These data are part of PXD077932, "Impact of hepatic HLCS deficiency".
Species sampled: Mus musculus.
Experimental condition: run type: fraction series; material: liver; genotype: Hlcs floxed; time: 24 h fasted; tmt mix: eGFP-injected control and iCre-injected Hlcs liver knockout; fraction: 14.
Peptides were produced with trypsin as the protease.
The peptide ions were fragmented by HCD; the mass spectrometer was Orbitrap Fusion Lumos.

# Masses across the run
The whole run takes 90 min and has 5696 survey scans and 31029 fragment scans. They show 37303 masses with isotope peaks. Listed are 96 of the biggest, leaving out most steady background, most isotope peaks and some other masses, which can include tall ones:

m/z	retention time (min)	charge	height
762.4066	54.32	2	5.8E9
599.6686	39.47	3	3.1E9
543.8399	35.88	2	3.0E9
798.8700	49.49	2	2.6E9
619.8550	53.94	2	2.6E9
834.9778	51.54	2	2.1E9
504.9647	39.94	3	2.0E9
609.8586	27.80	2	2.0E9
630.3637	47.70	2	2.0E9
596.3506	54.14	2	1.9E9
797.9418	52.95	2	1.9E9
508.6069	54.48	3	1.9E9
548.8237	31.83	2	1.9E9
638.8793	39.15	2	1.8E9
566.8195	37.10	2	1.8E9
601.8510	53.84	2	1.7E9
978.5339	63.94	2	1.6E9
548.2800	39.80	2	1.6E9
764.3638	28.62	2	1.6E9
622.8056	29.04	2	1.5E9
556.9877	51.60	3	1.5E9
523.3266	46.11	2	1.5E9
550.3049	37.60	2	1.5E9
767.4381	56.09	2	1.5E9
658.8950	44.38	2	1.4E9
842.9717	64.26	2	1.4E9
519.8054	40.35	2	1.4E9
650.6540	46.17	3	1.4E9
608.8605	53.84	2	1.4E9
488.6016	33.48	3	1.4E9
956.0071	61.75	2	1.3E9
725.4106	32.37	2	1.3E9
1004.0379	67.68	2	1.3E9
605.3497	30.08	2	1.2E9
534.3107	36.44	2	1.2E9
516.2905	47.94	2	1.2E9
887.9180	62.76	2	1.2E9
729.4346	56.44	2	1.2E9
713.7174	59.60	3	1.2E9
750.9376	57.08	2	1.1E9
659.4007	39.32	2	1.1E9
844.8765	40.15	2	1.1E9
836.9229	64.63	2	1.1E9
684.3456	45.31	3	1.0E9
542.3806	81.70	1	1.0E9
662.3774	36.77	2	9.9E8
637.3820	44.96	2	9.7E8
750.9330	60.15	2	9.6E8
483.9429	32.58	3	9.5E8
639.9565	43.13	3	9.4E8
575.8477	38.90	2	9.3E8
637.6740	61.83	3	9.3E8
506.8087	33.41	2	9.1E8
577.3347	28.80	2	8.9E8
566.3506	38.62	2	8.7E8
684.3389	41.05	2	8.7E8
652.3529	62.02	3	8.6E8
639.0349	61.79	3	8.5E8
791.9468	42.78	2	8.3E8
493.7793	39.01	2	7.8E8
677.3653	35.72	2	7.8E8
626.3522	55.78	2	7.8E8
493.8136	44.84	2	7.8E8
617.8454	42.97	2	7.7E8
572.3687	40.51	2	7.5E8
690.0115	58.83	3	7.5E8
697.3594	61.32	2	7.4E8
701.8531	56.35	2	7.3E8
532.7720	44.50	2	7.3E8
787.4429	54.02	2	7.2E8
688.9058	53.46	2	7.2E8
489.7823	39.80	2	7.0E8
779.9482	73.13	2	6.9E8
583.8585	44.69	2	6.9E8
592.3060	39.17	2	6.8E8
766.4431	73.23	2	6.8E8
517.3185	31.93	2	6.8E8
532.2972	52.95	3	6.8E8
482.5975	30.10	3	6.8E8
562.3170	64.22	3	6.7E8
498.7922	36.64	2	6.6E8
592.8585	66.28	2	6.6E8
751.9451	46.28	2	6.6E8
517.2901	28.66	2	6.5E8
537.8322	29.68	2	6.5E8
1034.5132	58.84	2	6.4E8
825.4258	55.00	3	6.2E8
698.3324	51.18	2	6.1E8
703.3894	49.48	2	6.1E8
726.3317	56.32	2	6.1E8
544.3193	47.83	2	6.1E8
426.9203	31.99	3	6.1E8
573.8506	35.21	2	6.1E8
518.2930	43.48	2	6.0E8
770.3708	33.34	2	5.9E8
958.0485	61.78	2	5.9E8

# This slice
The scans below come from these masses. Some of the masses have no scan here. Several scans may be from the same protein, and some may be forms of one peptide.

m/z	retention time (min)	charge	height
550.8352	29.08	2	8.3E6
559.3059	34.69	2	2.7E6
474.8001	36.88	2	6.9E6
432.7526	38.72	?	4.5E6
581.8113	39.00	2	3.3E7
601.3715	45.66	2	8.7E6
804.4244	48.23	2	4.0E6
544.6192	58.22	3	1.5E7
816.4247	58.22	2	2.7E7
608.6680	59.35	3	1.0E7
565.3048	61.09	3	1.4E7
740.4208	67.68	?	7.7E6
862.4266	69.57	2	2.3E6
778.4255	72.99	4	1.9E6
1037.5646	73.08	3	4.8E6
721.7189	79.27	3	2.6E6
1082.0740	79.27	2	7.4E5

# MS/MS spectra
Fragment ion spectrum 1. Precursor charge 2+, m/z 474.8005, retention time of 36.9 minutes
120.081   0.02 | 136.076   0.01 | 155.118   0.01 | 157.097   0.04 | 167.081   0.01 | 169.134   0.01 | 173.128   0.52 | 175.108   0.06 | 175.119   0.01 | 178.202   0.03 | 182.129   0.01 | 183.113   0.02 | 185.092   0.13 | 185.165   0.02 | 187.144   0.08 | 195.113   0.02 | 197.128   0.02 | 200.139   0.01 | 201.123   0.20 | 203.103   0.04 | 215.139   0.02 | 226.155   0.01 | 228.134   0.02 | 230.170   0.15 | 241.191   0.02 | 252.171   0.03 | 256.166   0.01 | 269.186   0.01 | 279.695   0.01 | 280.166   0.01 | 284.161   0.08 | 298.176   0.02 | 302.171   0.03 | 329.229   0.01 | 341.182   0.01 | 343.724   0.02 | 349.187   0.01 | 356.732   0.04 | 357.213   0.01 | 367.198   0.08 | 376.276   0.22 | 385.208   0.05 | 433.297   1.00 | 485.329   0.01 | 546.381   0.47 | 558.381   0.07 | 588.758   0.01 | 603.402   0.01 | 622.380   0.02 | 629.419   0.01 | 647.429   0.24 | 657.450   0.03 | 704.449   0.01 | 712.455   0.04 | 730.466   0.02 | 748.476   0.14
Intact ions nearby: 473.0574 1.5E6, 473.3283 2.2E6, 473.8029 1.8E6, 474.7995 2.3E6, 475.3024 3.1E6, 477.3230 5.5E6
Candidates, best first:
1. SLTTLGK(+229.16) | almost certain, 98%
From: Kinesin-like protein KIF1C (Kif1c, O35071) (or a close relative)
Peak annotations:
120.081   0.02 <unknown> | 136.076   0.01 <unknown> | 155.118   0.01 <unknown> | 157.097   0.04 <unknown> | 167.081   0.01 <unknown> | 169.134   0.01 <unknown> | 173.128   0.52 <a2> | 175.108   0.06 <int. TT-CO> | 175.119   0.01 <unknown> | 178.202   0.03 <unknown> | 182.129   0.01 <unknown> | 183.113   0.02 <b2-H2O> | 185.092   0.13 <int. TT-H2O> | 185.165   0.02 <unknown> | 187.144   0.08 <int. LT-CO> | 195.113   0.02 <unknown> | 197.128   0.02 <int. LT-H2O> | 200.139   0.01 <unknown> | 201.123   0.20 <b2> | 203.103   0.04 <int. TT> | 215.139   0.02 <int. LT> | 226.155   0.01 <unknown> | 228.134   0.02 <unknown> | 230.170   0.15 <whole tag> | 241.191   0.02 <unknown> | 252.171   0.03 <unknown> | 256.166   0.01 <unknown> | 269.186   0.01 <unknown> | 279.695   0.01 <unknown> | 280.166   0.01 <unknown> | 284.161   0.08 <b3-H2O> | 298.176   0.02 <unknown> | 302.171   0.03 <b3> | 329.229   0.01 <unknown> | 341.182   0.01 <unknown> | 343.724   0.02 <unknown> | 349.187   0.01 <unknown> | 356.732   0.04 <unknown> | 357.213   0.01 <unknown> | 367.198   0.08 <unknown> | 376.276   0.22 <y1> | 385.208   0.05 <b4-H2O> | 433.297   1.00 <y2> | 485.329   0.01 <unknown> | 546.381   0.47 <y3> | 558.381   0.07 <unknown> | 588.758   0.01 <unknown> | 603.402   0.01 <unknown> | 622.380   0.02 <unknown> | 629.419   0.01 <y4-H2O> | 647.429   0.24 <y4> | 657.450   0.03 <unknown> | 704.449   0.01 <unknown> | 712.455   0.04 <unknown> | 730.466   0.02 <y5-H2O> | 748.476   0.14 <y5>

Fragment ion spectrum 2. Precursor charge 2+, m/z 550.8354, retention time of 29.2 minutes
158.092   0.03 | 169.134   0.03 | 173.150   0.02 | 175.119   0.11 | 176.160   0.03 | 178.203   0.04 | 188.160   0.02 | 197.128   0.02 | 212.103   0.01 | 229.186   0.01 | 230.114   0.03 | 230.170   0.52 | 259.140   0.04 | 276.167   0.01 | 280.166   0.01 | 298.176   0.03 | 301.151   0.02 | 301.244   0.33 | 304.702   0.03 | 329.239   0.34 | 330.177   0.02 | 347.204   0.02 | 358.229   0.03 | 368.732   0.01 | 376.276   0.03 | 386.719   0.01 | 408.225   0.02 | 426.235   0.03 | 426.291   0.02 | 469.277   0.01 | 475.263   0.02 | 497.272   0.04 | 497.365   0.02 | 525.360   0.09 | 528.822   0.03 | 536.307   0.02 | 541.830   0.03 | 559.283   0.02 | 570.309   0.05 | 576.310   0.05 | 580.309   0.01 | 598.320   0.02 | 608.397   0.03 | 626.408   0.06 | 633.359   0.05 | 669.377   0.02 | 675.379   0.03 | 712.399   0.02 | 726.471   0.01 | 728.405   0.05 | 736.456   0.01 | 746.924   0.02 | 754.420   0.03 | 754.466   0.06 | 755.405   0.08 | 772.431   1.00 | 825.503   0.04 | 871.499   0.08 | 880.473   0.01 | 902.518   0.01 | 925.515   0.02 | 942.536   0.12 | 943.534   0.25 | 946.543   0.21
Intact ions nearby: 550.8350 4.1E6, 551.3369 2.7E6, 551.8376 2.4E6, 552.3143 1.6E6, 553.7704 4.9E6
Candidates, best first:
1. (+229.16)-VPVTQATR | almost certain, 99%
From: Protein transport protein Sec23A (Sec23a, Q01405)
Peak annotations:
158.092   0.03 <y1-NH3> | 169.134   0.03 <int. PV-CO> | 173.150   0.02 <unknown> | 175.119   0.11 <y1> | 176.160   0.03 <unknown> | 178.203   0.04 <unknown> | 188.160   0.02 <unknown> | 197.128   0.02 <int. PV> | 212.103   0.01 <int. TQ-H2O> | 229.186   0.01 <unknown> | 230.114   0.03 <int. TQ> | 230.170   0.52 <whole tag> | 259.140   0.04 <y2-NH3> | 276.167   0.01 <y2> | 280.166   0.01 <int. PVT-H2O> | 298.176   0.03 <int. PVT> | 301.151   0.02 <int. TQA> | 301.244   0.33 <a1> | 304.702   0.03 <unknown> | 329.239   0.34 <b1> | 330.177   0.02 <y3-NH3> | 347.204   0.02 <y3> | 358.229   0.03 <unknown> | 368.732   0.01 <unknown> | 376.276   0.03 <unknown> | 386.719   0.01 <y7++> | 408.225   0.02 <unknown> | 426.235   0.03 <int. PVTQ> | 426.291   0.02 <b2> | 469.277   0.01 <unknown> | 475.263   0.02 <y4> | 497.272   0.04 <int. PVTQA> | 497.365   0.02 <a3> | 525.360   0.09 <b3> | 528.822   0.03 <unknown> | 536.307   0.02 <unknown> | 541.830   0.03 <prec-H2O++> | 559.283   0.02 <y5-NH3> | 570.309   0.05 <unknown> | 576.310   0.05 <y5> | 580.309   0.01 <unknown> | 598.320   0.02 <int. PVTQAT> | 608.397   0.03 <b4-H2O> | 626.408   0.06 <b4> | 633.359   0.05 <unknown> | 669.377   0.02 <unknown> | 675.379   0.03 <y6> | 712.399   0.02 <unknown> | 726.471   0.01 <a5> | 728.405   0.05 <unknown> | 736.456   0.01 <b5-H2O> | 746.924   0.02 <unknown> | 754.420   0.03 <y7-H2O> | 754.466   0.06 <b5> | 755.405   0.08 <y7-NH3> | 772.431   1.00 <y7> | 825.503   0.04 <b6> | 871.499   0.08 <unknown> | 880.473   0.01 <unknown> | 902.518   0.01 <unknown> | 925.515   0.02 <unknown> | 942.536   0.12 <unknown> | 943.534   0.25 <unknown> | 946.543   0.21 <unknown>

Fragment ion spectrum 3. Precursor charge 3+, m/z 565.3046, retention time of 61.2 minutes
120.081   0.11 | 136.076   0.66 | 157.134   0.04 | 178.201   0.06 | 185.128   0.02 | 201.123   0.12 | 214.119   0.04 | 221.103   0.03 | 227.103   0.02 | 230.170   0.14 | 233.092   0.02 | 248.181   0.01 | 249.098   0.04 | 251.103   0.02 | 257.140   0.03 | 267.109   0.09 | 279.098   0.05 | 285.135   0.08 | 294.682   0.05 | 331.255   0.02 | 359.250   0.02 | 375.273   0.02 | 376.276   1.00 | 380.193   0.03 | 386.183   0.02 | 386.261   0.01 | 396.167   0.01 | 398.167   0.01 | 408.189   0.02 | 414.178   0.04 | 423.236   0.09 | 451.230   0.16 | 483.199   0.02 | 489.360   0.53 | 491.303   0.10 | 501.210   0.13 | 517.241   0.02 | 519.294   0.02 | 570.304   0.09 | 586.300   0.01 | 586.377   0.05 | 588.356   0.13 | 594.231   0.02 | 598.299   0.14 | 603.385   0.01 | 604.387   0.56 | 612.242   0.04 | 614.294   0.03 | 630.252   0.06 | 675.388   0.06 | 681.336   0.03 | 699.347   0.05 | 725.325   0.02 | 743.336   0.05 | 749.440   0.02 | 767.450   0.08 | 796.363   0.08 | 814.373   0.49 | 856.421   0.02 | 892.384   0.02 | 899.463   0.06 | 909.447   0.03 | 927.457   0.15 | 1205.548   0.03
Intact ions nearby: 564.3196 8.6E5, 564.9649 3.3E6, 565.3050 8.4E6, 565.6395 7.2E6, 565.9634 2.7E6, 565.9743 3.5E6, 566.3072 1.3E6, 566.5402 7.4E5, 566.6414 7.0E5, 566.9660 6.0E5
Candidates, best first:
1. ALEHFTDLYDIK(+229.16) | almost certain, 99%
From: Clathrin heavy chain 1 (Cltc, Q68FD5)
Peak annotations:
120.081   0.11 <imm. F> | 136.076   0.66 <imm. Y> | 157.134   0.04 <a2> | 178.201   0.06 <unknown> | 185.128   0.02 <b2> | 201.123   0.12 <unknown> | 214.119   0.04 <unknown> | 221.103   0.03 <unknown> | 227.103   0.02 <unknown> | 230.170   0.14 <whole tag> | 233.092   0.02 <unknown> | 248.181   0.01 <unknown> | 249.098   0.04 <int. EH-H2O> | 251.103   0.02 <int. YD-CO> | 257.140   0.03 <int. HF-CO> | 267.109   0.09 <int. EH> | 279.098   0.05 <int. YD> | 285.135   0.08 <int. HF> | 294.682   0.05 <unknown> | 331.255   0.02 <unknown> | 359.250   0.02 <y1-NH3> | 375.273   0.02 <unknown> | 376.276   1.00 <y1> | 380.193   0.03 <int. LEH> | 386.183   0.02 <int. HFT> | 386.261   0.01 <unknown> | 396.167   0.01 <int. EHF-H2O> | 398.167   0.01 <unknown> | 408.189   0.02 <unknown> | 414.178   0.04 <int. EHF> | 423.236   0.09 <a4> | 451.230   0.16 <b4> | 483.199   0.02 <unknown> | 489.360   0.53 <y2> | 491.303   0.10 <unknown> | 501.210   0.13 <int. HFTD> | 517.241   0.02 <unknown> | 519.294   0.02 <unknown> | 570.304   0.09 <a5> | 586.300   0.01 <unknown> | 586.377   0.05 <y3-H2O> | 588.356   0.13 <unknown> | 594.231   0.02 <unknown> | 598.299   0.14 <b5> | 603.385   0.01 <unknown> | 604.387   0.56 <y3> | 612.242   0.04 <unknown> | 614.294   0.03 <unknown> | 630.252   0.06 <unknown> | 675.388   0.06 <unknown> | 681.336   0.03 <b6-H2O> | 699.347   0.05 <b6> | 725.325   0.02 <unknown> | 743.336   0.05 <unknown> | 749.440   0.02 <y4-H2O> | 767.450   0.08 <y4> | 796.363   0.08 <b7-H2O> | 814.373   0.49 <b7> | 856.421   0.02 <unknown> | 892.384   0.02 <unknown> | 899.463   0.06 <a8> | 909.447   0.03 <b8-H2O> | 927.457   0.15 <b8> | 1205.548   0.03 <b10>

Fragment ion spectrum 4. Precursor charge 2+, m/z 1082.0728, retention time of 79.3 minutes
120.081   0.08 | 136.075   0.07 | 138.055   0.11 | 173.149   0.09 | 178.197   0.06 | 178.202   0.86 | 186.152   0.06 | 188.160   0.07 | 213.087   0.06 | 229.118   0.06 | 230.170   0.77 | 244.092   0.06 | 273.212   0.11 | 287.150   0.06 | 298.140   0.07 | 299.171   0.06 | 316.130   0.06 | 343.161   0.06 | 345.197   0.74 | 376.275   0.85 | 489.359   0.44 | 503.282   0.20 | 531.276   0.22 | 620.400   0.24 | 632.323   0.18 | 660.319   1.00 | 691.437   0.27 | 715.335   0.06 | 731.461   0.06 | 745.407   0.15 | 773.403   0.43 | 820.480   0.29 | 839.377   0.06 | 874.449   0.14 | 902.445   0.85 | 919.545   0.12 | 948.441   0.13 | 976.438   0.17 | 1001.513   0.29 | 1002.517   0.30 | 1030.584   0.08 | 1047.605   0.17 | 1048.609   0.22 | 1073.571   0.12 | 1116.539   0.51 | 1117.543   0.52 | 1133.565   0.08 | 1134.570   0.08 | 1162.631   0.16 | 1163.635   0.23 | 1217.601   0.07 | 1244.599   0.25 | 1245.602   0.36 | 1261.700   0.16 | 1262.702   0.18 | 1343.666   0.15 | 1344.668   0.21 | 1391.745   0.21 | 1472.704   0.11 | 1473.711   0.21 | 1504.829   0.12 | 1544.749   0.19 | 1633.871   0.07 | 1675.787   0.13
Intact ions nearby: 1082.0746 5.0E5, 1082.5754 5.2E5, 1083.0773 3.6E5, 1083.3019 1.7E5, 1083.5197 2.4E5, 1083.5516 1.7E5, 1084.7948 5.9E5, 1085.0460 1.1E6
Candidates, best first:
1. (+229.16)-DWEIEVDQVEAMIK(+229.16) | almost certain, 99%
From: Interferon-inducible GTPase 1 (Iigp1, Q9QZ85)
Peak annotations:
120.081   0.08 <unknown> | 136.075   0.07 <unknown> | 138.055   0.11 <unknown> | 173.149   0.09 <unknown> | 178.197   0.06 <unknown> | 178.202   0.86 <unknown> | 186.152   0.06 <unknown> | 188.160   0.07 <unknown> | 213.087   0.06 <unknown> | 229.118   0.06 <int. EV> | 230.170   0.77 <whole tag> | 244.092   0.06 <int. DQ> | 273.212   0.11 <unknown> | 287.150   0.06 <unknown> | 298.140   0.07 <unknown> | 299.171   0.06 <unknown> | 316.130   0.06 <int. WE> | 343.161   0.06 <int. VDQ> | 345.197   0.74 <b1> | 376.275   0.85 <y1> | 489.359   0.44 <y2> | 503.282   0.20 <a2> | 531.276   0.22 <b2> | 620.400   0.24 <y3> | 632.323   0.18 <a3> | 660.319   1.00 <b3> | 691.437   0.27 <y4> | 715.335   0.06 <unknown> | 731.461   0.06 <unknown> | 745.407   0.15 <a4> | 773.403   0.43 <b4> | 820.480   0.29 <y5> | 839.377   0.06 <unknown> | 874.449   0.14 <a5> | 902.445   0.85 <b5> | 919.545   0.12 <y6> | 948.441   0.13 <unknown> | 976.438   0.17 <unknown> | 1001.513   0.29 <b6> | 1002.517   0.30 <b6 isotope> | 1030.584   0.08 <y7-NH3> | 1047.605   0.17 <y7> | 1048.609   0.22 <unknown> | 1073.571   0.12 <unknown> | 1116.539   0.51 <b7> | 1117.543   0.52 <b7 isotope> | 1133.565   0.08 <unknown> | 1134.570   0.08 <unknown> | 1162.631   0.16 <y8> | 1163.635   0.23 <y8 isotope> | 1217.601   0.07 <unknown> | 1244.599   0.25 <b8> | 1245.602   0.36 <b8 isotope> | 1261.700   0.16 <y9> | 1262.702   0.18 <y9 isotope> | 1343.666   0.15 <b9> | 1344.668   0.21 <b9 isotope> | 1391.745   0.21 <unknown> | 1472.704   0.11 <b10> | 1473.711   0.21 <unknown> | 1504.829   0.12 <unknown> | 1544.749   0.19 <unknown> | 1633.871   0.07 <unknown> | 1675.787   0.13 <unknown>

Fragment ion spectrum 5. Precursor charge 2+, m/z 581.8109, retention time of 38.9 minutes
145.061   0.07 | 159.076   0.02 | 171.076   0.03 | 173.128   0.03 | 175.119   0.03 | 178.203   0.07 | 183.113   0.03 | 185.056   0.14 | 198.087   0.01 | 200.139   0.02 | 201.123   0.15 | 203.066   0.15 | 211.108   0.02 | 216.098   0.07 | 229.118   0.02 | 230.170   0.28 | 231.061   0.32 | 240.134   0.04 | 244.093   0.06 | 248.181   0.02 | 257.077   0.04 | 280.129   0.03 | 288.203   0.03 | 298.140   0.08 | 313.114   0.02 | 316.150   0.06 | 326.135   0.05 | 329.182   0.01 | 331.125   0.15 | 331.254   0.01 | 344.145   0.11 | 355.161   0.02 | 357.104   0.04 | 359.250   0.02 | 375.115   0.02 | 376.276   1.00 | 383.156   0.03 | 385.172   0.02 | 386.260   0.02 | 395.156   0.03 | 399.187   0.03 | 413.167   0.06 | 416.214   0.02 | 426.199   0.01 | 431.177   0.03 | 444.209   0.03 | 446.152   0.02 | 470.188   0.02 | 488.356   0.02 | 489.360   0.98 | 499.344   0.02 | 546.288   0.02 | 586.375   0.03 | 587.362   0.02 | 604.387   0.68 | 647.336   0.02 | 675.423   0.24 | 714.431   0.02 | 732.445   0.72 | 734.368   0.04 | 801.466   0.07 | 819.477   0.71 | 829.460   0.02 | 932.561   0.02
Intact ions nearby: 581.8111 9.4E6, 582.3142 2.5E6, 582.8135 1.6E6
Candidates, best first:
1. DDLSGADIK(+229.16) | almost certain, 99%
From: 26S proteasome regulatory subunit 4 (Psmc1, P62192)
Peak annotations:
145.061   0.07 <int. SG> | 159.076   0.02 <unknown> | 171.076   0.03 <unknown> | 173.128   0.03 <int. LS-CO> | 175.119   0.03 <unknown> | 178.203   0.07 <unknown> | 183.113   0.03 <int. LS-H2O> | 185.056   0.14 <unknown> | 198.087   0.01 <int. SGA-H2O> | 200.139   0.02 <unknown> | 201.123   0.15 <int. LS> | 203.066   0.15 <a2> | 211.108   0.02 <unknown> | 216.098   0.07 <int. SGA> | 229.118   0.02 <int. DL> | 230.170   0.28 <whole tag> | 231.061   0.32 <b2> | 240.134   0.04 <unknown> | 244.093   0.06 <int. GAD> | 248.181   0.02 <unknown> | 257.077   0.04 <unknown> | 280.129   0.03 <unknown> | 288.203   0.03 <unknown> | 298.140   0.08 <unknown> | 313.114   0.02 <unknown> | 316.150   0.06 <a3> | 326.135   0.05 <b3-H2O> | 329.182   0.01 <int. LSGA> | 331.125   0.15 <int. SGAD> | 331.254   0.01 <unknown> | 344.145   0.11 <b3> | 355.161   0.02 <unknown> | 357.104   0.04 <unknown> | 359.250   0.02 <y1-NH3> | 375.115   0.02 <unknown> | 376.276   1.00 <y1> | 383.156   0.03 <unknown> | 385.172   0.02 <unknown> | 386.260   0.02 <unknown> | 395.156   0.03 <unknown> | 399.187   0.03 <unknown> | 413.167   0.06 <b4-H2O> | 416.214   0.02 <unknown> | 426.199   0.01 <unknown> | 431.177   0.03 <b4> | 444.209   0.03 <unknown> | 446.152   0.02 <unknown> | 470.188   0.02 <b5-H2O> | 488.356   0.02 <unknown> | 489.360   0.98 <y2> | 499.344   0.02 <unknown> | 546.288   0.02 <unknown> | 586.375   0.03 <y3-H2O> | 587.362   0.02 <y3-NH3> | 604.387   0.68 <y3> | 647.336   0.02 <unknown> | 675.423   0.24 <y4> | 714.431   0.02 <y5-H2O> | 732.445   0.72 <y5> | 734.368   0.04 <unknown> | 801.466   0.07 <y6-H2O> | 819.477   0.71 <y6> | 829.460   0.02 <unknown> | 932.561   0.02 <y7>

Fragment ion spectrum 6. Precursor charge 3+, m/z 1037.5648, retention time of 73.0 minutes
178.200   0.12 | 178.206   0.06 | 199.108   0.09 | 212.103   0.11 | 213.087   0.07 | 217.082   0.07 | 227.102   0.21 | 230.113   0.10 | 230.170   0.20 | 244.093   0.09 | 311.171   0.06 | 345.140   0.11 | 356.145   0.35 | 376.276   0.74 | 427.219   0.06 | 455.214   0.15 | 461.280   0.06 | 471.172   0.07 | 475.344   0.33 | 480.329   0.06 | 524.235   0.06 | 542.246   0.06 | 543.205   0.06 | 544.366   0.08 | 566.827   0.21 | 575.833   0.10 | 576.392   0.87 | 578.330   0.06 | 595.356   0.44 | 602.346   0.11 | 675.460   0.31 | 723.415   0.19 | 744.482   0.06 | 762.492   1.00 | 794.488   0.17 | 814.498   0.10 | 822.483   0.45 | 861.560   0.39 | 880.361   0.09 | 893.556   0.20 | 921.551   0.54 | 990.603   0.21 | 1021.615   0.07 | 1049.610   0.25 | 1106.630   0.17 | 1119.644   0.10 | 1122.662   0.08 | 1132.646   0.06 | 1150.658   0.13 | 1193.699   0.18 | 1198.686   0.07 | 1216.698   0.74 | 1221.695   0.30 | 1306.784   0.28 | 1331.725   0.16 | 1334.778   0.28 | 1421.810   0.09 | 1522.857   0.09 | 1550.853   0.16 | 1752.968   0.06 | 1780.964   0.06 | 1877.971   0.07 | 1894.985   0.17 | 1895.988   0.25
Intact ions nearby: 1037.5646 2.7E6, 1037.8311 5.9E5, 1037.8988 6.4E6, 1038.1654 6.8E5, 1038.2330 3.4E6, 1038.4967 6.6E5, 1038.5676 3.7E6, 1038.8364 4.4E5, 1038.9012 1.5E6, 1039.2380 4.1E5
Candidates, best first:
1. RPLIDQVVQTALSETQDPEEVSVTVK(+229.16) | almost certain, 99%
From: Clathrin heavy chain 1 (Cltc, Q68FD5)
Peak annotations:
178.200   0.12 <unknown> | 178.206   0.06 <unknown> | 199.108   0.09 <int. PE-CO> | 212.103   0.11 <int. QT-H2O> | 213.087   0.07 <int. DP> | 217.082   0.07 <int. SE> | 227.102   0.21 <int. PE> | 230.113   0.10 <int. QT> | 230.170   0.20 <whole tag> | 244.093   0.09 <int. DQ> | 311.171   0.06 <unknown> | 345.140   0.11 <int. TQD> | 356.145   0.35 <int. PEE> | 376.276   0.74 <y1> | 427.219   0.06 <unknown> | 455.214   0.15 <int. PEEV> | 461.280   0.06 <b8++> | 471.172   0.07 <int. DPEE> | 475.344   0.33 <y2> | 480.329   0.06 <b4> | 524.235   0.06 <unknown> | 542.246   0.06 <int. PEEVS> | 543.205   0.06 <unknown> | 544.366   0.08 <unknown> | 566.827   0.21 <b10-H2O++> | 575.833   0.10 <b10++> | 576.392   0.87 <y3> | 578.330   0.06 <b5-NH3> | 595.356   0.44 <b5> | 602.346   0.11 <b11-H2O++> | 675.460   0.31 <y4> | 723.415   0.19 <b6> | 744.482   0.06 <y5-H2O> | 762.492   1.00 <y5> | 794.488   0.17 <a7> | 814.498   0.10 <unknown> | 822.483   0.45 <b7> | 861.560   0.39 <y6> | 880.361   0.09 <unknown> | 893.556   0.20 <a8> | 921.551   0.54 <b8> | 990.603   0.21 <y7> | 1021.615   0.07 <a9> | 1049.610   0.25 <b9> | 1106.630   0.17 <unknown> | 1119.644   0.10 <y8> | 1122.662   0.08 <a10> | 1132.646   0.06 <b10-H2O> | 1150.658   0.13 <b10> | 1193.699   0.18 <a11> | 1198.686   0.07 <y9-H2O> | 1216.698   0.74 <y9> | 1221.695   0.30 <b11> | 1306.784   0.28 <a12> | 1331.725   0.16 <y10> | 1334.778   0.28 <b12> | 1421.810   0.09 <b13> | 1522.857   0.09 <a14> | 1550.853   0.16 <b14> | 1752.968   0.06 <unknown> | 1780.964   0.06 <unknown> | 1877.971   0.07 <b17-NH3> | 1894.985   0.17 <b17> | 1895.988   0.25 <b17 isotope>

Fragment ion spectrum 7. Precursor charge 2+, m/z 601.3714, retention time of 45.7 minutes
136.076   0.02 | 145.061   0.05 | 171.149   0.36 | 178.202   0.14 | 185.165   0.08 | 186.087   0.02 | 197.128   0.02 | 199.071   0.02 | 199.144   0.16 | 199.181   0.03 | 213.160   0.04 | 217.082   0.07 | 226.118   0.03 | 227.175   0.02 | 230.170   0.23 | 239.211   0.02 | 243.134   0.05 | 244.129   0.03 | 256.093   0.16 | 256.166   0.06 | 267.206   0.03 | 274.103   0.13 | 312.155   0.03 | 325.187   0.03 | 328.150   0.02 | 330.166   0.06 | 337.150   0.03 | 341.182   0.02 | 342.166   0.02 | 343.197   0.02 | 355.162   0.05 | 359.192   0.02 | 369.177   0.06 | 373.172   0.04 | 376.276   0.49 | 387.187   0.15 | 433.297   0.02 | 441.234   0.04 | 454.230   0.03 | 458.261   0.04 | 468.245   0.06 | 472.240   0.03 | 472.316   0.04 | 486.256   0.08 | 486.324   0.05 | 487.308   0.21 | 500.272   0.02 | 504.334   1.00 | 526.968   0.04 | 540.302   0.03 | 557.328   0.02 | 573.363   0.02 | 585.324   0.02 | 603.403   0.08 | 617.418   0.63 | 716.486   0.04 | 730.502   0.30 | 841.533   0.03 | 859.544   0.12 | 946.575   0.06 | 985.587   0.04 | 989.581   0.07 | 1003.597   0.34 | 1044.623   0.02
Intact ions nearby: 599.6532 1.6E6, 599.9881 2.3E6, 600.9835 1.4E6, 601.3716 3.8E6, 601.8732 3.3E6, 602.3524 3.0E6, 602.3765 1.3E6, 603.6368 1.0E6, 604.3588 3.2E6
Candidates, best first:
1. VVGSELIQK(+229.16) | almost certain, 99%
From: 26S proteasome regulatory subunit 4 (Psmc1, P62192)
Peak annotations:
136.076   0.02 <unknown> | 145.061   0.05 <int. GS> | 171.149   0.36 <a2> | 178.202   0.14 <unknown> | 185.165   0.08 <unknown> | 186.087   0.02 <unknown> | 197.128   0.02 <unknown> | 199.071   0.02 <int. SE-H2O> | 199.144   0.16 <b2> | 199.181   0.03 <int. LI-CO> | 213.160   0.04 <unknown> | 217.082   0.07 <int. SE> | 226.118   0.03 <int. VGS-H2O> | 227.175   0.02 <int. LI> | 230.170   0.23 <whole tag> | 239.211   0.02 <unknown> | 243.134   0.05 <int. EL> | 244.129   0.03 <int. VGS> | 256.093   0.16 <int. GSE-H2O> | 256.166   0.06 <b3> | 267.206   0.03 <unknown> | 274.103   0.13 <int. GSE> | 312.155   0.03 <int. SEL-H2O> | 325.187   0.03 <b4-H2O> | 328.150   0.02 <unknown> | 330.166   0.06 <int. SEL> | 337.150   0.03 <unknown> | 341.182   0.02 <unknown> | 342.166   0.02 <unknown> | 343.197   0.02 <b4> | 355.162   0.05 <unknown> | 359.192   0.02 <unknown> | 369.177   0.06 <unknown> | 373.172   0.04 <int. VGSE> | 376.276   0.49 <y1> | 387.187   0.15 <int. GSEL> | 433.297   0.02 <unknown> | 441.234   0.04 <unknown> | 454.230   0.03 <b5-H2O> | 458.261   0.04 <unknown> | 468.245   0.06 <unknown> | 472.240   0.03 <b5> | 472.316   0.04 <unknown> | 486.256   0.08 <unknown> | 486.324   0.05 <y2-H2O> | 487.308   0.21 <y2-NH3> | 500.272   0.02 <unknown> | 504.334   1.00 <y2> | 526.968   0.04 <unknown> | 540.302   0.03 <unknown> | 557.328   0.02 <a6> | 573.363   0.02 <unknown> | 585.324   0.02 <b6> | 603.403   0.08 <unknown> | 617.418   0.63 <y3> | 716.486   0.04 <unknown> | 730.502   0.30 <y4> | 841.533   0.03 <y5-H2O> | 859.544   0.12 <y5> | 946.575   0.06 <y6> | 985.587   0.04 <y7-H2O> | 989.581   0.07 <unknown> | 1003.597   0.34 <y7> | 1044.623   0.02 <unknown>

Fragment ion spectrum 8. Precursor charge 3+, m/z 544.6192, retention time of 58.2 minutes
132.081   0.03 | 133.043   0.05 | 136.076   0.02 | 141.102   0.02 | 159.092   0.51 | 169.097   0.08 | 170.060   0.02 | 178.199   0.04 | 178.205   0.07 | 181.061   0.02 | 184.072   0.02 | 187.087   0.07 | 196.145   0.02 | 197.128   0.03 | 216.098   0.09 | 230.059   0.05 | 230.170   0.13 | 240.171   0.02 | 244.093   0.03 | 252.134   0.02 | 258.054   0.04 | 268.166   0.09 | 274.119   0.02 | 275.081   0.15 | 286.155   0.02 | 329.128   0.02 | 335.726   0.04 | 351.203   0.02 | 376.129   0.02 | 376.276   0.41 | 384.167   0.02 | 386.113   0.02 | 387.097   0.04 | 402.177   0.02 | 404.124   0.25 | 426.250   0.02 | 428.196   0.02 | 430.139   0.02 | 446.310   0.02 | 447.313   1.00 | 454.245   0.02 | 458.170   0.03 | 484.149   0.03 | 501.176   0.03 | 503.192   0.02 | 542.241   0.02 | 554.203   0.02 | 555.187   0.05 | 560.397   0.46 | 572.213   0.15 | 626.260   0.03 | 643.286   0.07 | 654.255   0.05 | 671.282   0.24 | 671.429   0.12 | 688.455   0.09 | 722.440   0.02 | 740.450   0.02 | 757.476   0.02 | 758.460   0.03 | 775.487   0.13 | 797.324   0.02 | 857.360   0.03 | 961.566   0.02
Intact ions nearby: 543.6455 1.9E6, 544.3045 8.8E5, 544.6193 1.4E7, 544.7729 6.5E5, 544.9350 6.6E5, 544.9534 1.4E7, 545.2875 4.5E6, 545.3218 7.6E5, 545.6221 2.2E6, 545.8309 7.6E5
Candidates, best first:
1. C(+57.02)NEPAVWSQLAK(+229.16) | almost certain, 99%
From: Clathrin heavy chain 1 (Cltc, Q68FD5)
Peak annotations:
132.081   0.03 <unknown> | 133.043   0.05 <a1> | 136.076   0.02 <unknown> | 141.102   0.02 <int. PA-CO> | 159.092   0.51 <imm. W> | 169.097   0.08 <int. PA> | 170.060   0.02 <unknown> | 178.199   0.04 <unknown> | 178.205   0.07 <unknown> | 181.061   0.02 <unknown> | 184.072   0.02 <unknown> | 187.087   0.07 <unknown> | 196.145   0.02 <unknown> | 197.128   0.03 <unknown> | 216.098   0.09 <int. SQ> | 230.059   0.05 <unknown> | 230.170   0.13 <whole tag> | 240.171   0.02 <unknown> | 244.093   0.03 <int. NE> | 252.134   0.02 <unknown> | 258.054   0.04 <b2-NH3> | 268.166   0.09 <int. PAV> | 274.119   0.02 <int. WS> | 275.081   0.15 <b2> | 286.155   0.02 <int. VW> | 329.128   0.02 <unknown> | 335.726   0.04 <unknown> | 351.203   0.02 <unknown> | 376.129   0.02 <a3> | 376.276   0.41 <y1> | 384.167   0.02 <int. WSQ-H2O> | 386.113   0.02 <b3-H2O> | 387.097   0.04 <b3-NH3> | 402.177   0.02 <int. WSQ> | 404.124   0.25 <b3> | 426.250   0.02 <unknown> | 428.196   0.02 <unknown> | 430.139   0.02 <unknown> | 446.310   0.02 <unknown> | 447.313   1.00 <y2> | 454.245   0.02 <int. PAVW> | 458.170   0.03 <unknown> | 484.149   0.03 <b4-NH3> | 501.176   0.03 <b4> | 503.192   0.02 <unknown> | 542.241   0.02 <unknown> | 554.203   0.02 <b5-H2O> | 555.187   0.05 <b5-NH3> | 560.397   0.46 <y3> | 572.213   0.15 <b5> | 626.260   0.03 <unknown> | 643.286   0.07 <a6> | 654.255   0.05 <b6-NH3> | 671.282   0.24 <b6> | 671.429   0.12 <y4-NH3> | 688.455   0.09 <y4> | 722.440   0.02 <unknown> | 740.450   0.02 <unknown> | 757.476   0.02 <y5-H2O> | 758.460   0.03 <y5-NH3> | 775.487   0.13 <y5> | 797.324   0.02 <unknown> | 857.360   0.03 <b7> | 961.566   0.02 <y6>

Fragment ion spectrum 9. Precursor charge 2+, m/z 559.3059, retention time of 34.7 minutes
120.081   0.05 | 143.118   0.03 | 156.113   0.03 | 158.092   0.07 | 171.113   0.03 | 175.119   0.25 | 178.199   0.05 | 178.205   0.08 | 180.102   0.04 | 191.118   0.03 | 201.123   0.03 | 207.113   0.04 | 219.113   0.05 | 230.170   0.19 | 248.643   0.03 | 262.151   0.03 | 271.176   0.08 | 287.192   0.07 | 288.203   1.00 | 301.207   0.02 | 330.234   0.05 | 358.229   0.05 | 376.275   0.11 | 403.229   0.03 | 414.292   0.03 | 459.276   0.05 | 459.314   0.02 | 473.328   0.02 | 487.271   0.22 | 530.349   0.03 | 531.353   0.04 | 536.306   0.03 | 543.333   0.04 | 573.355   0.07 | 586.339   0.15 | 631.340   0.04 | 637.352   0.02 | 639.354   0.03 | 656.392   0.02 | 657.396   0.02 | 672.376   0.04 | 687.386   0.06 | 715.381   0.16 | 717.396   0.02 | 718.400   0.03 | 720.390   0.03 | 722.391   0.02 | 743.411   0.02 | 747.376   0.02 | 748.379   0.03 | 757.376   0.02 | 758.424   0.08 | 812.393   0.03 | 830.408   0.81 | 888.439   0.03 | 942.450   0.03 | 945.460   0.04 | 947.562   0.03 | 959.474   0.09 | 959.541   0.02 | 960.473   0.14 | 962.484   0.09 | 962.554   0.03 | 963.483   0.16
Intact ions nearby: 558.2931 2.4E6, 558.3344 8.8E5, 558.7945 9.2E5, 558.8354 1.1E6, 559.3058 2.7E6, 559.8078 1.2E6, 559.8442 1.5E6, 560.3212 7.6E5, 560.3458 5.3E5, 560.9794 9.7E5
Candidates, best first:
1. (+229.16)-GAEVEDLR | almost certain, 99%
From: Kinesin-like protein KIF1C (Kif1c, O35071)
Peak annotations:
120.081   0.05 <unknown> | 143.118   0.03 <unknown> | 156.113   0.03 <unknown> | 158.092   0.07 <y1-NH3> | 171.113   0.03 <unknown> | 175.119   0.25 <y1> | 178.199   0.05 <unknown> | 178.205   0.08 <unknown> | 180.102   0.04 <unknown> | 191.118   0.03 <unknown> | 201.123   0.03 <unknown> | 207.113   0.04 <unknown> | 219.113   0.05 <unknown> | 230.170   0.19 <whole tag> | 248.643   0.03 <unknown> | 262.151   0.03 <unknown> | 271.176   0.08 <y2-NH3> | 287.192   0.07 <b1> | 288.203   1.00 <y2> | 301.207   0.02 <unknown> | 330.234   0.05 <a2> | 358.229   0.05 <b2> | 376.275   0.11 <unknown> | 403.229   0.03 <y3> | 414.292   0.03 <unknown> | 459.276   0.05 <a3> | 459.314   0.02 <unknown> | 473.328   0.02 <unknown> | 487.271   0.22 <b3> | 530.349   0.03 <unknown> | 531.353   0.04 <unknown> | 536.306   0.03 <unknown> | 543.333   0.04 <unknown> | 573.355   0.07 <unknown> | 586.339   0.15 <b4> | 631.340   0.04 <y5> | 637.352   0.02 <unknown> | 639.354   0.03 <unknown> | 656.392   0.02 <unknown> | 657.396   0.02 <unknown> | 672.376   0.04 <unknown> | 687.386   0.06 <a5> | 715.381   0.16 <b5> | 717.396   0.02 <unknown> | 718.400   0.03 <unknown> | 720.390   0.03 <unknown> | 722.391   0.02 <unknown> | 743.411   0.02 <unknown> | 747.376   0.02 <unknown> | 748.379   0.03 <unknown> | 757.376   0.02 <unknown> | 758.424   0.08 <unknown> | 812.393   0.03 <b6-H2O> | 830.408   0.81 <b6> | 888.439   0.03 <unknown> | 942.450   0.03 <unknown> | 945.460   0.04 <unknown> | 947.562   0.03 <unknown> | 959.474   0.09 <unknown> | 959.541   0.02 <unknown> | 960.473   0.14 <unknown> | 962.484   0.09 <unknown> | 962.554   0.03 <unknown> | 963.483   0.16 <unknown>

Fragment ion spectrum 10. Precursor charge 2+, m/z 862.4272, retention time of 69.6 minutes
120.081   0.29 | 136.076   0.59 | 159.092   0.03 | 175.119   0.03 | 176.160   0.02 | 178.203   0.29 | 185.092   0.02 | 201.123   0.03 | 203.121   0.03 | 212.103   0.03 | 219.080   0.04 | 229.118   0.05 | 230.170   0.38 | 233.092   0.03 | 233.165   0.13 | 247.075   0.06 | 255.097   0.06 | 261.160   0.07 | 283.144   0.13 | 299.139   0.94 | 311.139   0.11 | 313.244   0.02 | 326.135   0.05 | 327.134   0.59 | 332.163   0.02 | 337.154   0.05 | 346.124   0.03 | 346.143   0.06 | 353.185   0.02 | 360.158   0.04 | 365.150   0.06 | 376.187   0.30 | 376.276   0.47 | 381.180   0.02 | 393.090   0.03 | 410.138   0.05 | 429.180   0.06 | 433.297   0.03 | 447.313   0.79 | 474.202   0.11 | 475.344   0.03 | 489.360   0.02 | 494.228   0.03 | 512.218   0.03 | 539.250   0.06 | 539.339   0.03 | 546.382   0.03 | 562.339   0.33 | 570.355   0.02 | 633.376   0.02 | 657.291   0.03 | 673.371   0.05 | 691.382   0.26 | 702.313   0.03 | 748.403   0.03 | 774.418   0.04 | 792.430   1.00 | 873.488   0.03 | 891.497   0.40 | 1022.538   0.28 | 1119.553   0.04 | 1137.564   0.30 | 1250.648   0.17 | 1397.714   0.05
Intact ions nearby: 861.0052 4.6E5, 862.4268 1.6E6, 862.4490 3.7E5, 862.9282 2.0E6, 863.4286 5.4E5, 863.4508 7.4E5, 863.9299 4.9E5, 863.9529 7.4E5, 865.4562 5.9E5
Candidates, best first:
1. YYFLDMVTEDAK(+229.16) | almost certain, 99%
From: Interferon-inducible GTPase 1 (Iigp1, Q9QZ85)
Peak annotations:
120.081   0.29 <imm. F> | 136.076   0.59 <imm. Y> | 159.092   0.03 <unknown> | 175.119   0.03 <unknown> | 176.160   0.02 <unknown> | 178.203   0.29 <unknown> | 185.092   0.02 <unknown> | 201.123   0.03 <int. VT> | 203.121   0.03 <unknown> | 212.103   0.03 <unknown> | 219.080   0.04 <int. DM-CO> | 229.118   0.05 <int. LD> | 230.170   0.38 <whole tag> | 233.092   0.03 <unknown> | 233.165   0.13 <int. FL-CO> | 247.075   0.06 <int. DM> | 255.097   0.06 <unknown> | 261.160   0.07 <int. FL> | 283.144   0.13 <int. YF-CO> | 299.139   0.94 <a2> | 311.139   0.11 <int. YF> | 313.244   0.02 <unknown> | 326.135   0.05 <unknown> | 327.134   0.59 <b2> | 332.163   0.02 <int. MVT> | 337.154   0.05 <unknown> | 346.124   0.03 <int. TED> | 346.143   0.06 <int. DMV> | 353.185   0.02 <unknown> | 360.158   0.04 <int. LDM> | 365.150   0.06 <unknown> | 376.187   0.30 <int. FLD> | 376.276   0.47 <y1> | 381.180   0.02 <unknown> | 393.090   0.03 <unknown> | 410.138   0.05 <unknown> | 429.180   0.06 <unknown> | 433.297   0.03 <unknown> | 447.313   0.79 <y2> | 474.202   0.11 <b3> | 475.344   0.03 <unknown> | 489.360   0.02 <unknown> | 494.228   0.03 <unknown> | 512.218   0.03 <unknown> | 539.250   0.06 <int. YFLD> | 539.339   0.03 <unknown> | 546.382   0.03 <unknown> | 562.339   0.33 <y3> | 570.355   0.02 <unknown> | 633.376   0.02 <unknown> | 657.291   0.03 <unknown> | 673.371   0.05 <y4-H2O> | 691.382   0.26 <y4> | 702.313   0.03 <b5> | 748.403   0.03 <unknown> | 774.418   0.04 <y5-H2O> | 792.430   1.00 <y5> | 873.488   0.03 <y6-H2O> | 891.497   0.40 <y6> | 1022.538   0.28 <y7> | 1119.553   0.04 <y8-H2O> | 1137.564   0.30 <y8> | 1250.648   0.17 <y9> | 1397.714   0.05 <y10>

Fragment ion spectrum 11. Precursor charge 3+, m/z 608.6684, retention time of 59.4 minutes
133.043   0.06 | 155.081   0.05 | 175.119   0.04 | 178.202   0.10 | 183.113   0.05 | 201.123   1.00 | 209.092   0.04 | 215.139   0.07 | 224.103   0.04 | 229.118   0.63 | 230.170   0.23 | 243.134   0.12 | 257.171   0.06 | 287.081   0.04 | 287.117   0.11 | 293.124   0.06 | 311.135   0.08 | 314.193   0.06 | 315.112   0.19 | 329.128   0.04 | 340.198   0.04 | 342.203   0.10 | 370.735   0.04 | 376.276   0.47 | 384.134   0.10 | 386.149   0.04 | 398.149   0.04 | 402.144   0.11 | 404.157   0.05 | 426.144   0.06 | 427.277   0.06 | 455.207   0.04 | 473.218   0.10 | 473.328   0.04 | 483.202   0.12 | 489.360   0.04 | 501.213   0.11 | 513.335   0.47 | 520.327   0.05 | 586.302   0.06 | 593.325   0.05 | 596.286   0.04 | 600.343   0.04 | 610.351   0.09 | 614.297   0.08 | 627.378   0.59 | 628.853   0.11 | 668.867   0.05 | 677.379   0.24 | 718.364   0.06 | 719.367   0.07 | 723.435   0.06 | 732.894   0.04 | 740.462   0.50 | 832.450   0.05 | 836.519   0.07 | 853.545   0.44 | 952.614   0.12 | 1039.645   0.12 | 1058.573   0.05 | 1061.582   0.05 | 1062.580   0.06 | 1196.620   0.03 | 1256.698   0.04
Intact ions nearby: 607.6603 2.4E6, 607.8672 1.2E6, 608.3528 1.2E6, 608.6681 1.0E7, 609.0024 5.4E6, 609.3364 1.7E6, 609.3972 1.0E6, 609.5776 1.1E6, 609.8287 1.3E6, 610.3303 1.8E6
Candidates, best first:
1. DLLEPGC(+57.02)SVLLNHK(+229.16) | almost certain, 99%
From: 26S proteasome regulatory subunit 4 (Psmc1, P62192)
Peak annotations:
133.043   0.06 <imm. C(cam)> | 155.081   0.05 <int. PG> | 175.119   0.04 <unknown> | 178.202   0.10 <unknown> | 183.113   0.05 <unknown> | 201.123   1.00 <a2> | 209.092   0.04 <unknown> | 215.139   0.07 <int. LE-CO> | 224.103   0.04 <unknown> | 229.118   0.63 <b2> | 230.170   0.23 <whole tag> | 243.134   0.12 <int. LE> | 257.171   0.06 <y2++> | 287.081   0.04 <unknown> | 287.117   0.11 <unknown> | 293.124   0.06 <unknown> | 311.135   0.08 <unknown> | 314.193   0.06 <y3++> | 315.112   0.19 <int. PGC(+57.02)> | 329.128   0.04 <unknown> | 340.198   0.04 <unknown> | 342.203   0.10 <b3> | 370.735   0.04 <y4++> | 376.276   0.47 <y1> | 384.134   0.10 <unknown> | 386.149   0.04 <unknown> | 398.149   0.04 <unknown> | 402.144   0.11 <int. PGC(+57.02)S> | 404.157   0.05 <int. GC(+57.02)SV> | 426.144   0.06 <unknown> | 427.277   0.06 <y5++> | 455.207   0.04 <unknown> | 473.218   0.10 <unknown> | 473.328   0.04 <unknown> | 483.202   0.12 <unknown> | 489.360   0.04 <unknown> | 501.213   0.11 <int. PGC(+57.02)SV> | 513.335   0.47 <y2> | 520.327   0.05 <y7++> | 586.302   0.06 <unknown> | 593.325   0.05 <unknown> | 596.286   0.04 <unknown> | 600.343   0.04 <y8++> | 610.351   0.09 <y3-NH3> | 614.297   0.08 <int. PGC(+57.02)SVL> | 627.378   0.59 <y3> | 628.853   0.11 <y9++> | 668.867   0.05 <y10-NH3++> | 677.379   0.24 <y10++> | 718.364   0.06 <unknown> | 719.367   0.07 <unknown> | 723.435   0.06 <y4-NH3> | 732.894   0.04 <y11-H2O++> | 740.462   0.50 <y4> | 832.450   0.05 <unknown> | 836.519   0.07 <y5-NH3> | 853.545   0.44 <y5> | 952.614   0.12 <y6> | 1039.645   0.12 <y7> | 1058.573   0.05 <unknown> | 1061.582   0.05 <unknown> | 1062.580   0.06 <unknown> | 1196.620   0.03 <unknown> | 1256.698   0.04 <y9>

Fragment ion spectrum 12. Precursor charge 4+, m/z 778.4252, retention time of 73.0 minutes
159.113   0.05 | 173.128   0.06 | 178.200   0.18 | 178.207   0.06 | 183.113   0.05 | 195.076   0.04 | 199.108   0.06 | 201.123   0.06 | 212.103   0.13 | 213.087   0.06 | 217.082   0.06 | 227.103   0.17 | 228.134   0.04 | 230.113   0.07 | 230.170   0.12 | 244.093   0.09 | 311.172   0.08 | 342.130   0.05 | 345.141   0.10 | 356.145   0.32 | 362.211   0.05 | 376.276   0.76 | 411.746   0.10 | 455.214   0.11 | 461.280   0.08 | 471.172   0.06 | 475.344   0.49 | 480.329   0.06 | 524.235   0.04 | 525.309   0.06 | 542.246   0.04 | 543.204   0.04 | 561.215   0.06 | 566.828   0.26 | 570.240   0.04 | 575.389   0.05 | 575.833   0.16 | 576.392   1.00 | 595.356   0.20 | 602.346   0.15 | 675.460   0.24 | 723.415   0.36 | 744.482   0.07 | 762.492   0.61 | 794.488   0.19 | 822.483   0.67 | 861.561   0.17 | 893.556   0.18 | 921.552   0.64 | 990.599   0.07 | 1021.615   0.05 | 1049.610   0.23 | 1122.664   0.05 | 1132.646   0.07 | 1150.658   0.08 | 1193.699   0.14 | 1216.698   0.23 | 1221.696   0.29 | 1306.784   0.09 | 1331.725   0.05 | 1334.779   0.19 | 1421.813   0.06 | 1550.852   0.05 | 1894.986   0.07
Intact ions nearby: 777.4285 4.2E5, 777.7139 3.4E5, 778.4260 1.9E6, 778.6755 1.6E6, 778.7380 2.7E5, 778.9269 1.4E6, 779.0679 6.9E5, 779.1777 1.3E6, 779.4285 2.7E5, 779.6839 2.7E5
The same neutral mass as scan 6, in a different charge state and at about the same time. The peaks in common include scan 6's y2, y3, y4, y5, y6, y7, y9 and y10.
Candidates, best first:
1. RPLIDQVVQTALSETQDPEEVSVTVK(+229.16) | almost certain, 99%
From: Clathrin heavy chain 1 (Cltc, Q68FD5)
Peak annotations:
159.113   0.05 <unknown> | 173.128   0.06 <int. LS-CO> | 178.200   0.18 <unknown> | 178.207   0.06 <unknown> | 183.113   0.05 <int. LS-H2O> | 195.076   0.04 <unknown> | 199.108   0.06 <int. PE-CO> | 201.123   0.06 <int. LS> | 212.103   0.13 <int. QT-H2O> | 213.087   0.06 <int. DP> | 217.082   0.06 <int. SE> | 227.103   0.17 <int. PE> | 228.134   0.04 <int. QV> | 230.113   0.07 <int. QT> | 230.170   0.12 <whole tag> | 244.093   0.09 <int. DQ> | 311.172   0.08 <unknown> | 342.130   0.05 <int. DPE> | 345.141   0.10 <int. TQD> | 356.145   0.32 <int. PEE> | 362.211   0.05 <b6++> | 376.276   0.76 <y1> | 411.746   0.10 <b7++> | 455.214   0.11 <int. PEEV> | 461.280   0.08 <b8++> | 471.172   0.06 <int. DPEE> | 475.344   0.49 <y2> | 480.329   0.06 <b4> | 524.235   0.04 <unknown> | 525.309   0.06 <b9++> | 542.246   0.04 <int. PEEVS> | 543.204   0.04 <unknown> | 561.215   0.06 <unknown> | 566.828   0.26 <b10-H2O++> | 570.240   0.04 <unknown> | 575.389   0.05 <unknown> | 575.833   0.16 <b10++> | 576.392   1.00 <y3> | 595.356   0.20 <b5> | 602.346   0.15 <b11-H2O++> | 675.460   0.24 <y4> | 723.415   0.36 <b6> | 744.482   0.07 <y5-H2O> | 762.492   0.61 <y5> | 794.488   0.19 <a7> | 822.483   0.67 <b7> | 861.561   0.17 <y6> | 893.556   0.18 <a8> | 921.552   0.64 <b8> | 990.599   0.07 <y7> | 1021.615   0.05 <a9> | 1049.610   0.23 <b9> | 1122.664   0.05 <a10> | 1132.646   0.07 <b10-H2O> | 1150.658   0.08 <b10> | 1193.699   0.14 <a11> | 1216.698   0.23 <y9> | 1221.696   0.29 <b11> | 1306.784   0.09 <a12> | 1331.725   0.05 <y10> | 1334.779   0.19 <b12> | 1421.813   0.06 <b13> | 1550.852   0.05 <b14> | 1894.986   0.07 <b17>

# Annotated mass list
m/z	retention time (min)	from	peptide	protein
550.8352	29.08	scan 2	(+229.16)-VPVTQATR	Sec23a
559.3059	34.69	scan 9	(+229.16)-GAEVEDLR	Kif1c
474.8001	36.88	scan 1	SLTTLGK(+229.16)	Kif1c (or a close relative)
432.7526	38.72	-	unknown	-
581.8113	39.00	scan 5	DDLSGADIK(+229.16)	Psmc1
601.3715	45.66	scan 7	VVGSELIQK(+229.16)	Psmc1
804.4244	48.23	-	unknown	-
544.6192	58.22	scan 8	C(+57.02)NEPAVWSQLAK(+229.16)	Cltc
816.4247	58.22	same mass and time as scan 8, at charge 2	C(+57.02)NEPAVWSQLAK(+229.16)	Cltc
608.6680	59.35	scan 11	DLLEPGC(+57.02)SVLLNHK(+229.16)	Psmc1
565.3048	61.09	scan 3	ALEHFTDLYDIK(+229.16)	Cltc
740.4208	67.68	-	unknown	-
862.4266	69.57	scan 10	YYFLDMVTEDAK(+229.16)	Iigp1
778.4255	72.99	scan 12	RPLIDQVVQTALSETQDPEEVSVTVK(+229.16)	Cltc
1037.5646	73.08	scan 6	RPLIDQVVQTALSETQDPEEVSVTVK(+229.16)	Cltc
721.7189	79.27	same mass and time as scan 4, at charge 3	(+229.16)-DWEIEVDQVEAMIK(+229.16)	Iigp1
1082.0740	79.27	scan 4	(+229.16)-DWEIEVDQVEAMIK(+229.16)	Iigp1

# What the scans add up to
- Scans 1 and 9: 2 peptides of Kinesin-like protein KIF1C (Kif1c, O35071). These scans cover residues 274-280 and 826-833 of its 1100 residues. 1 of the peptides could also come from a close relative.
- Scans 3, 6, 8 and 12: 3 peptides of Clathrin heavy chain 1 (Cltc, Q68FD5). These scans cover residues 626-637, 968-993 and 1102-1113 of its 1675 residues.
- Scans 4 and 10: 2 peptides of Interferon-inducible GTPase 1 (Iigp1, Q9QZ85). These scans cover residues 333-346 and 392-403 of its 413 residues.
- Scans 5, 7 and 11: 3 peptides of 26S proteasome regulatory subunit 4 (Psmc1, P62192). These scans cover residues 142-155, 250-258 and 388-396 of its 440 residues.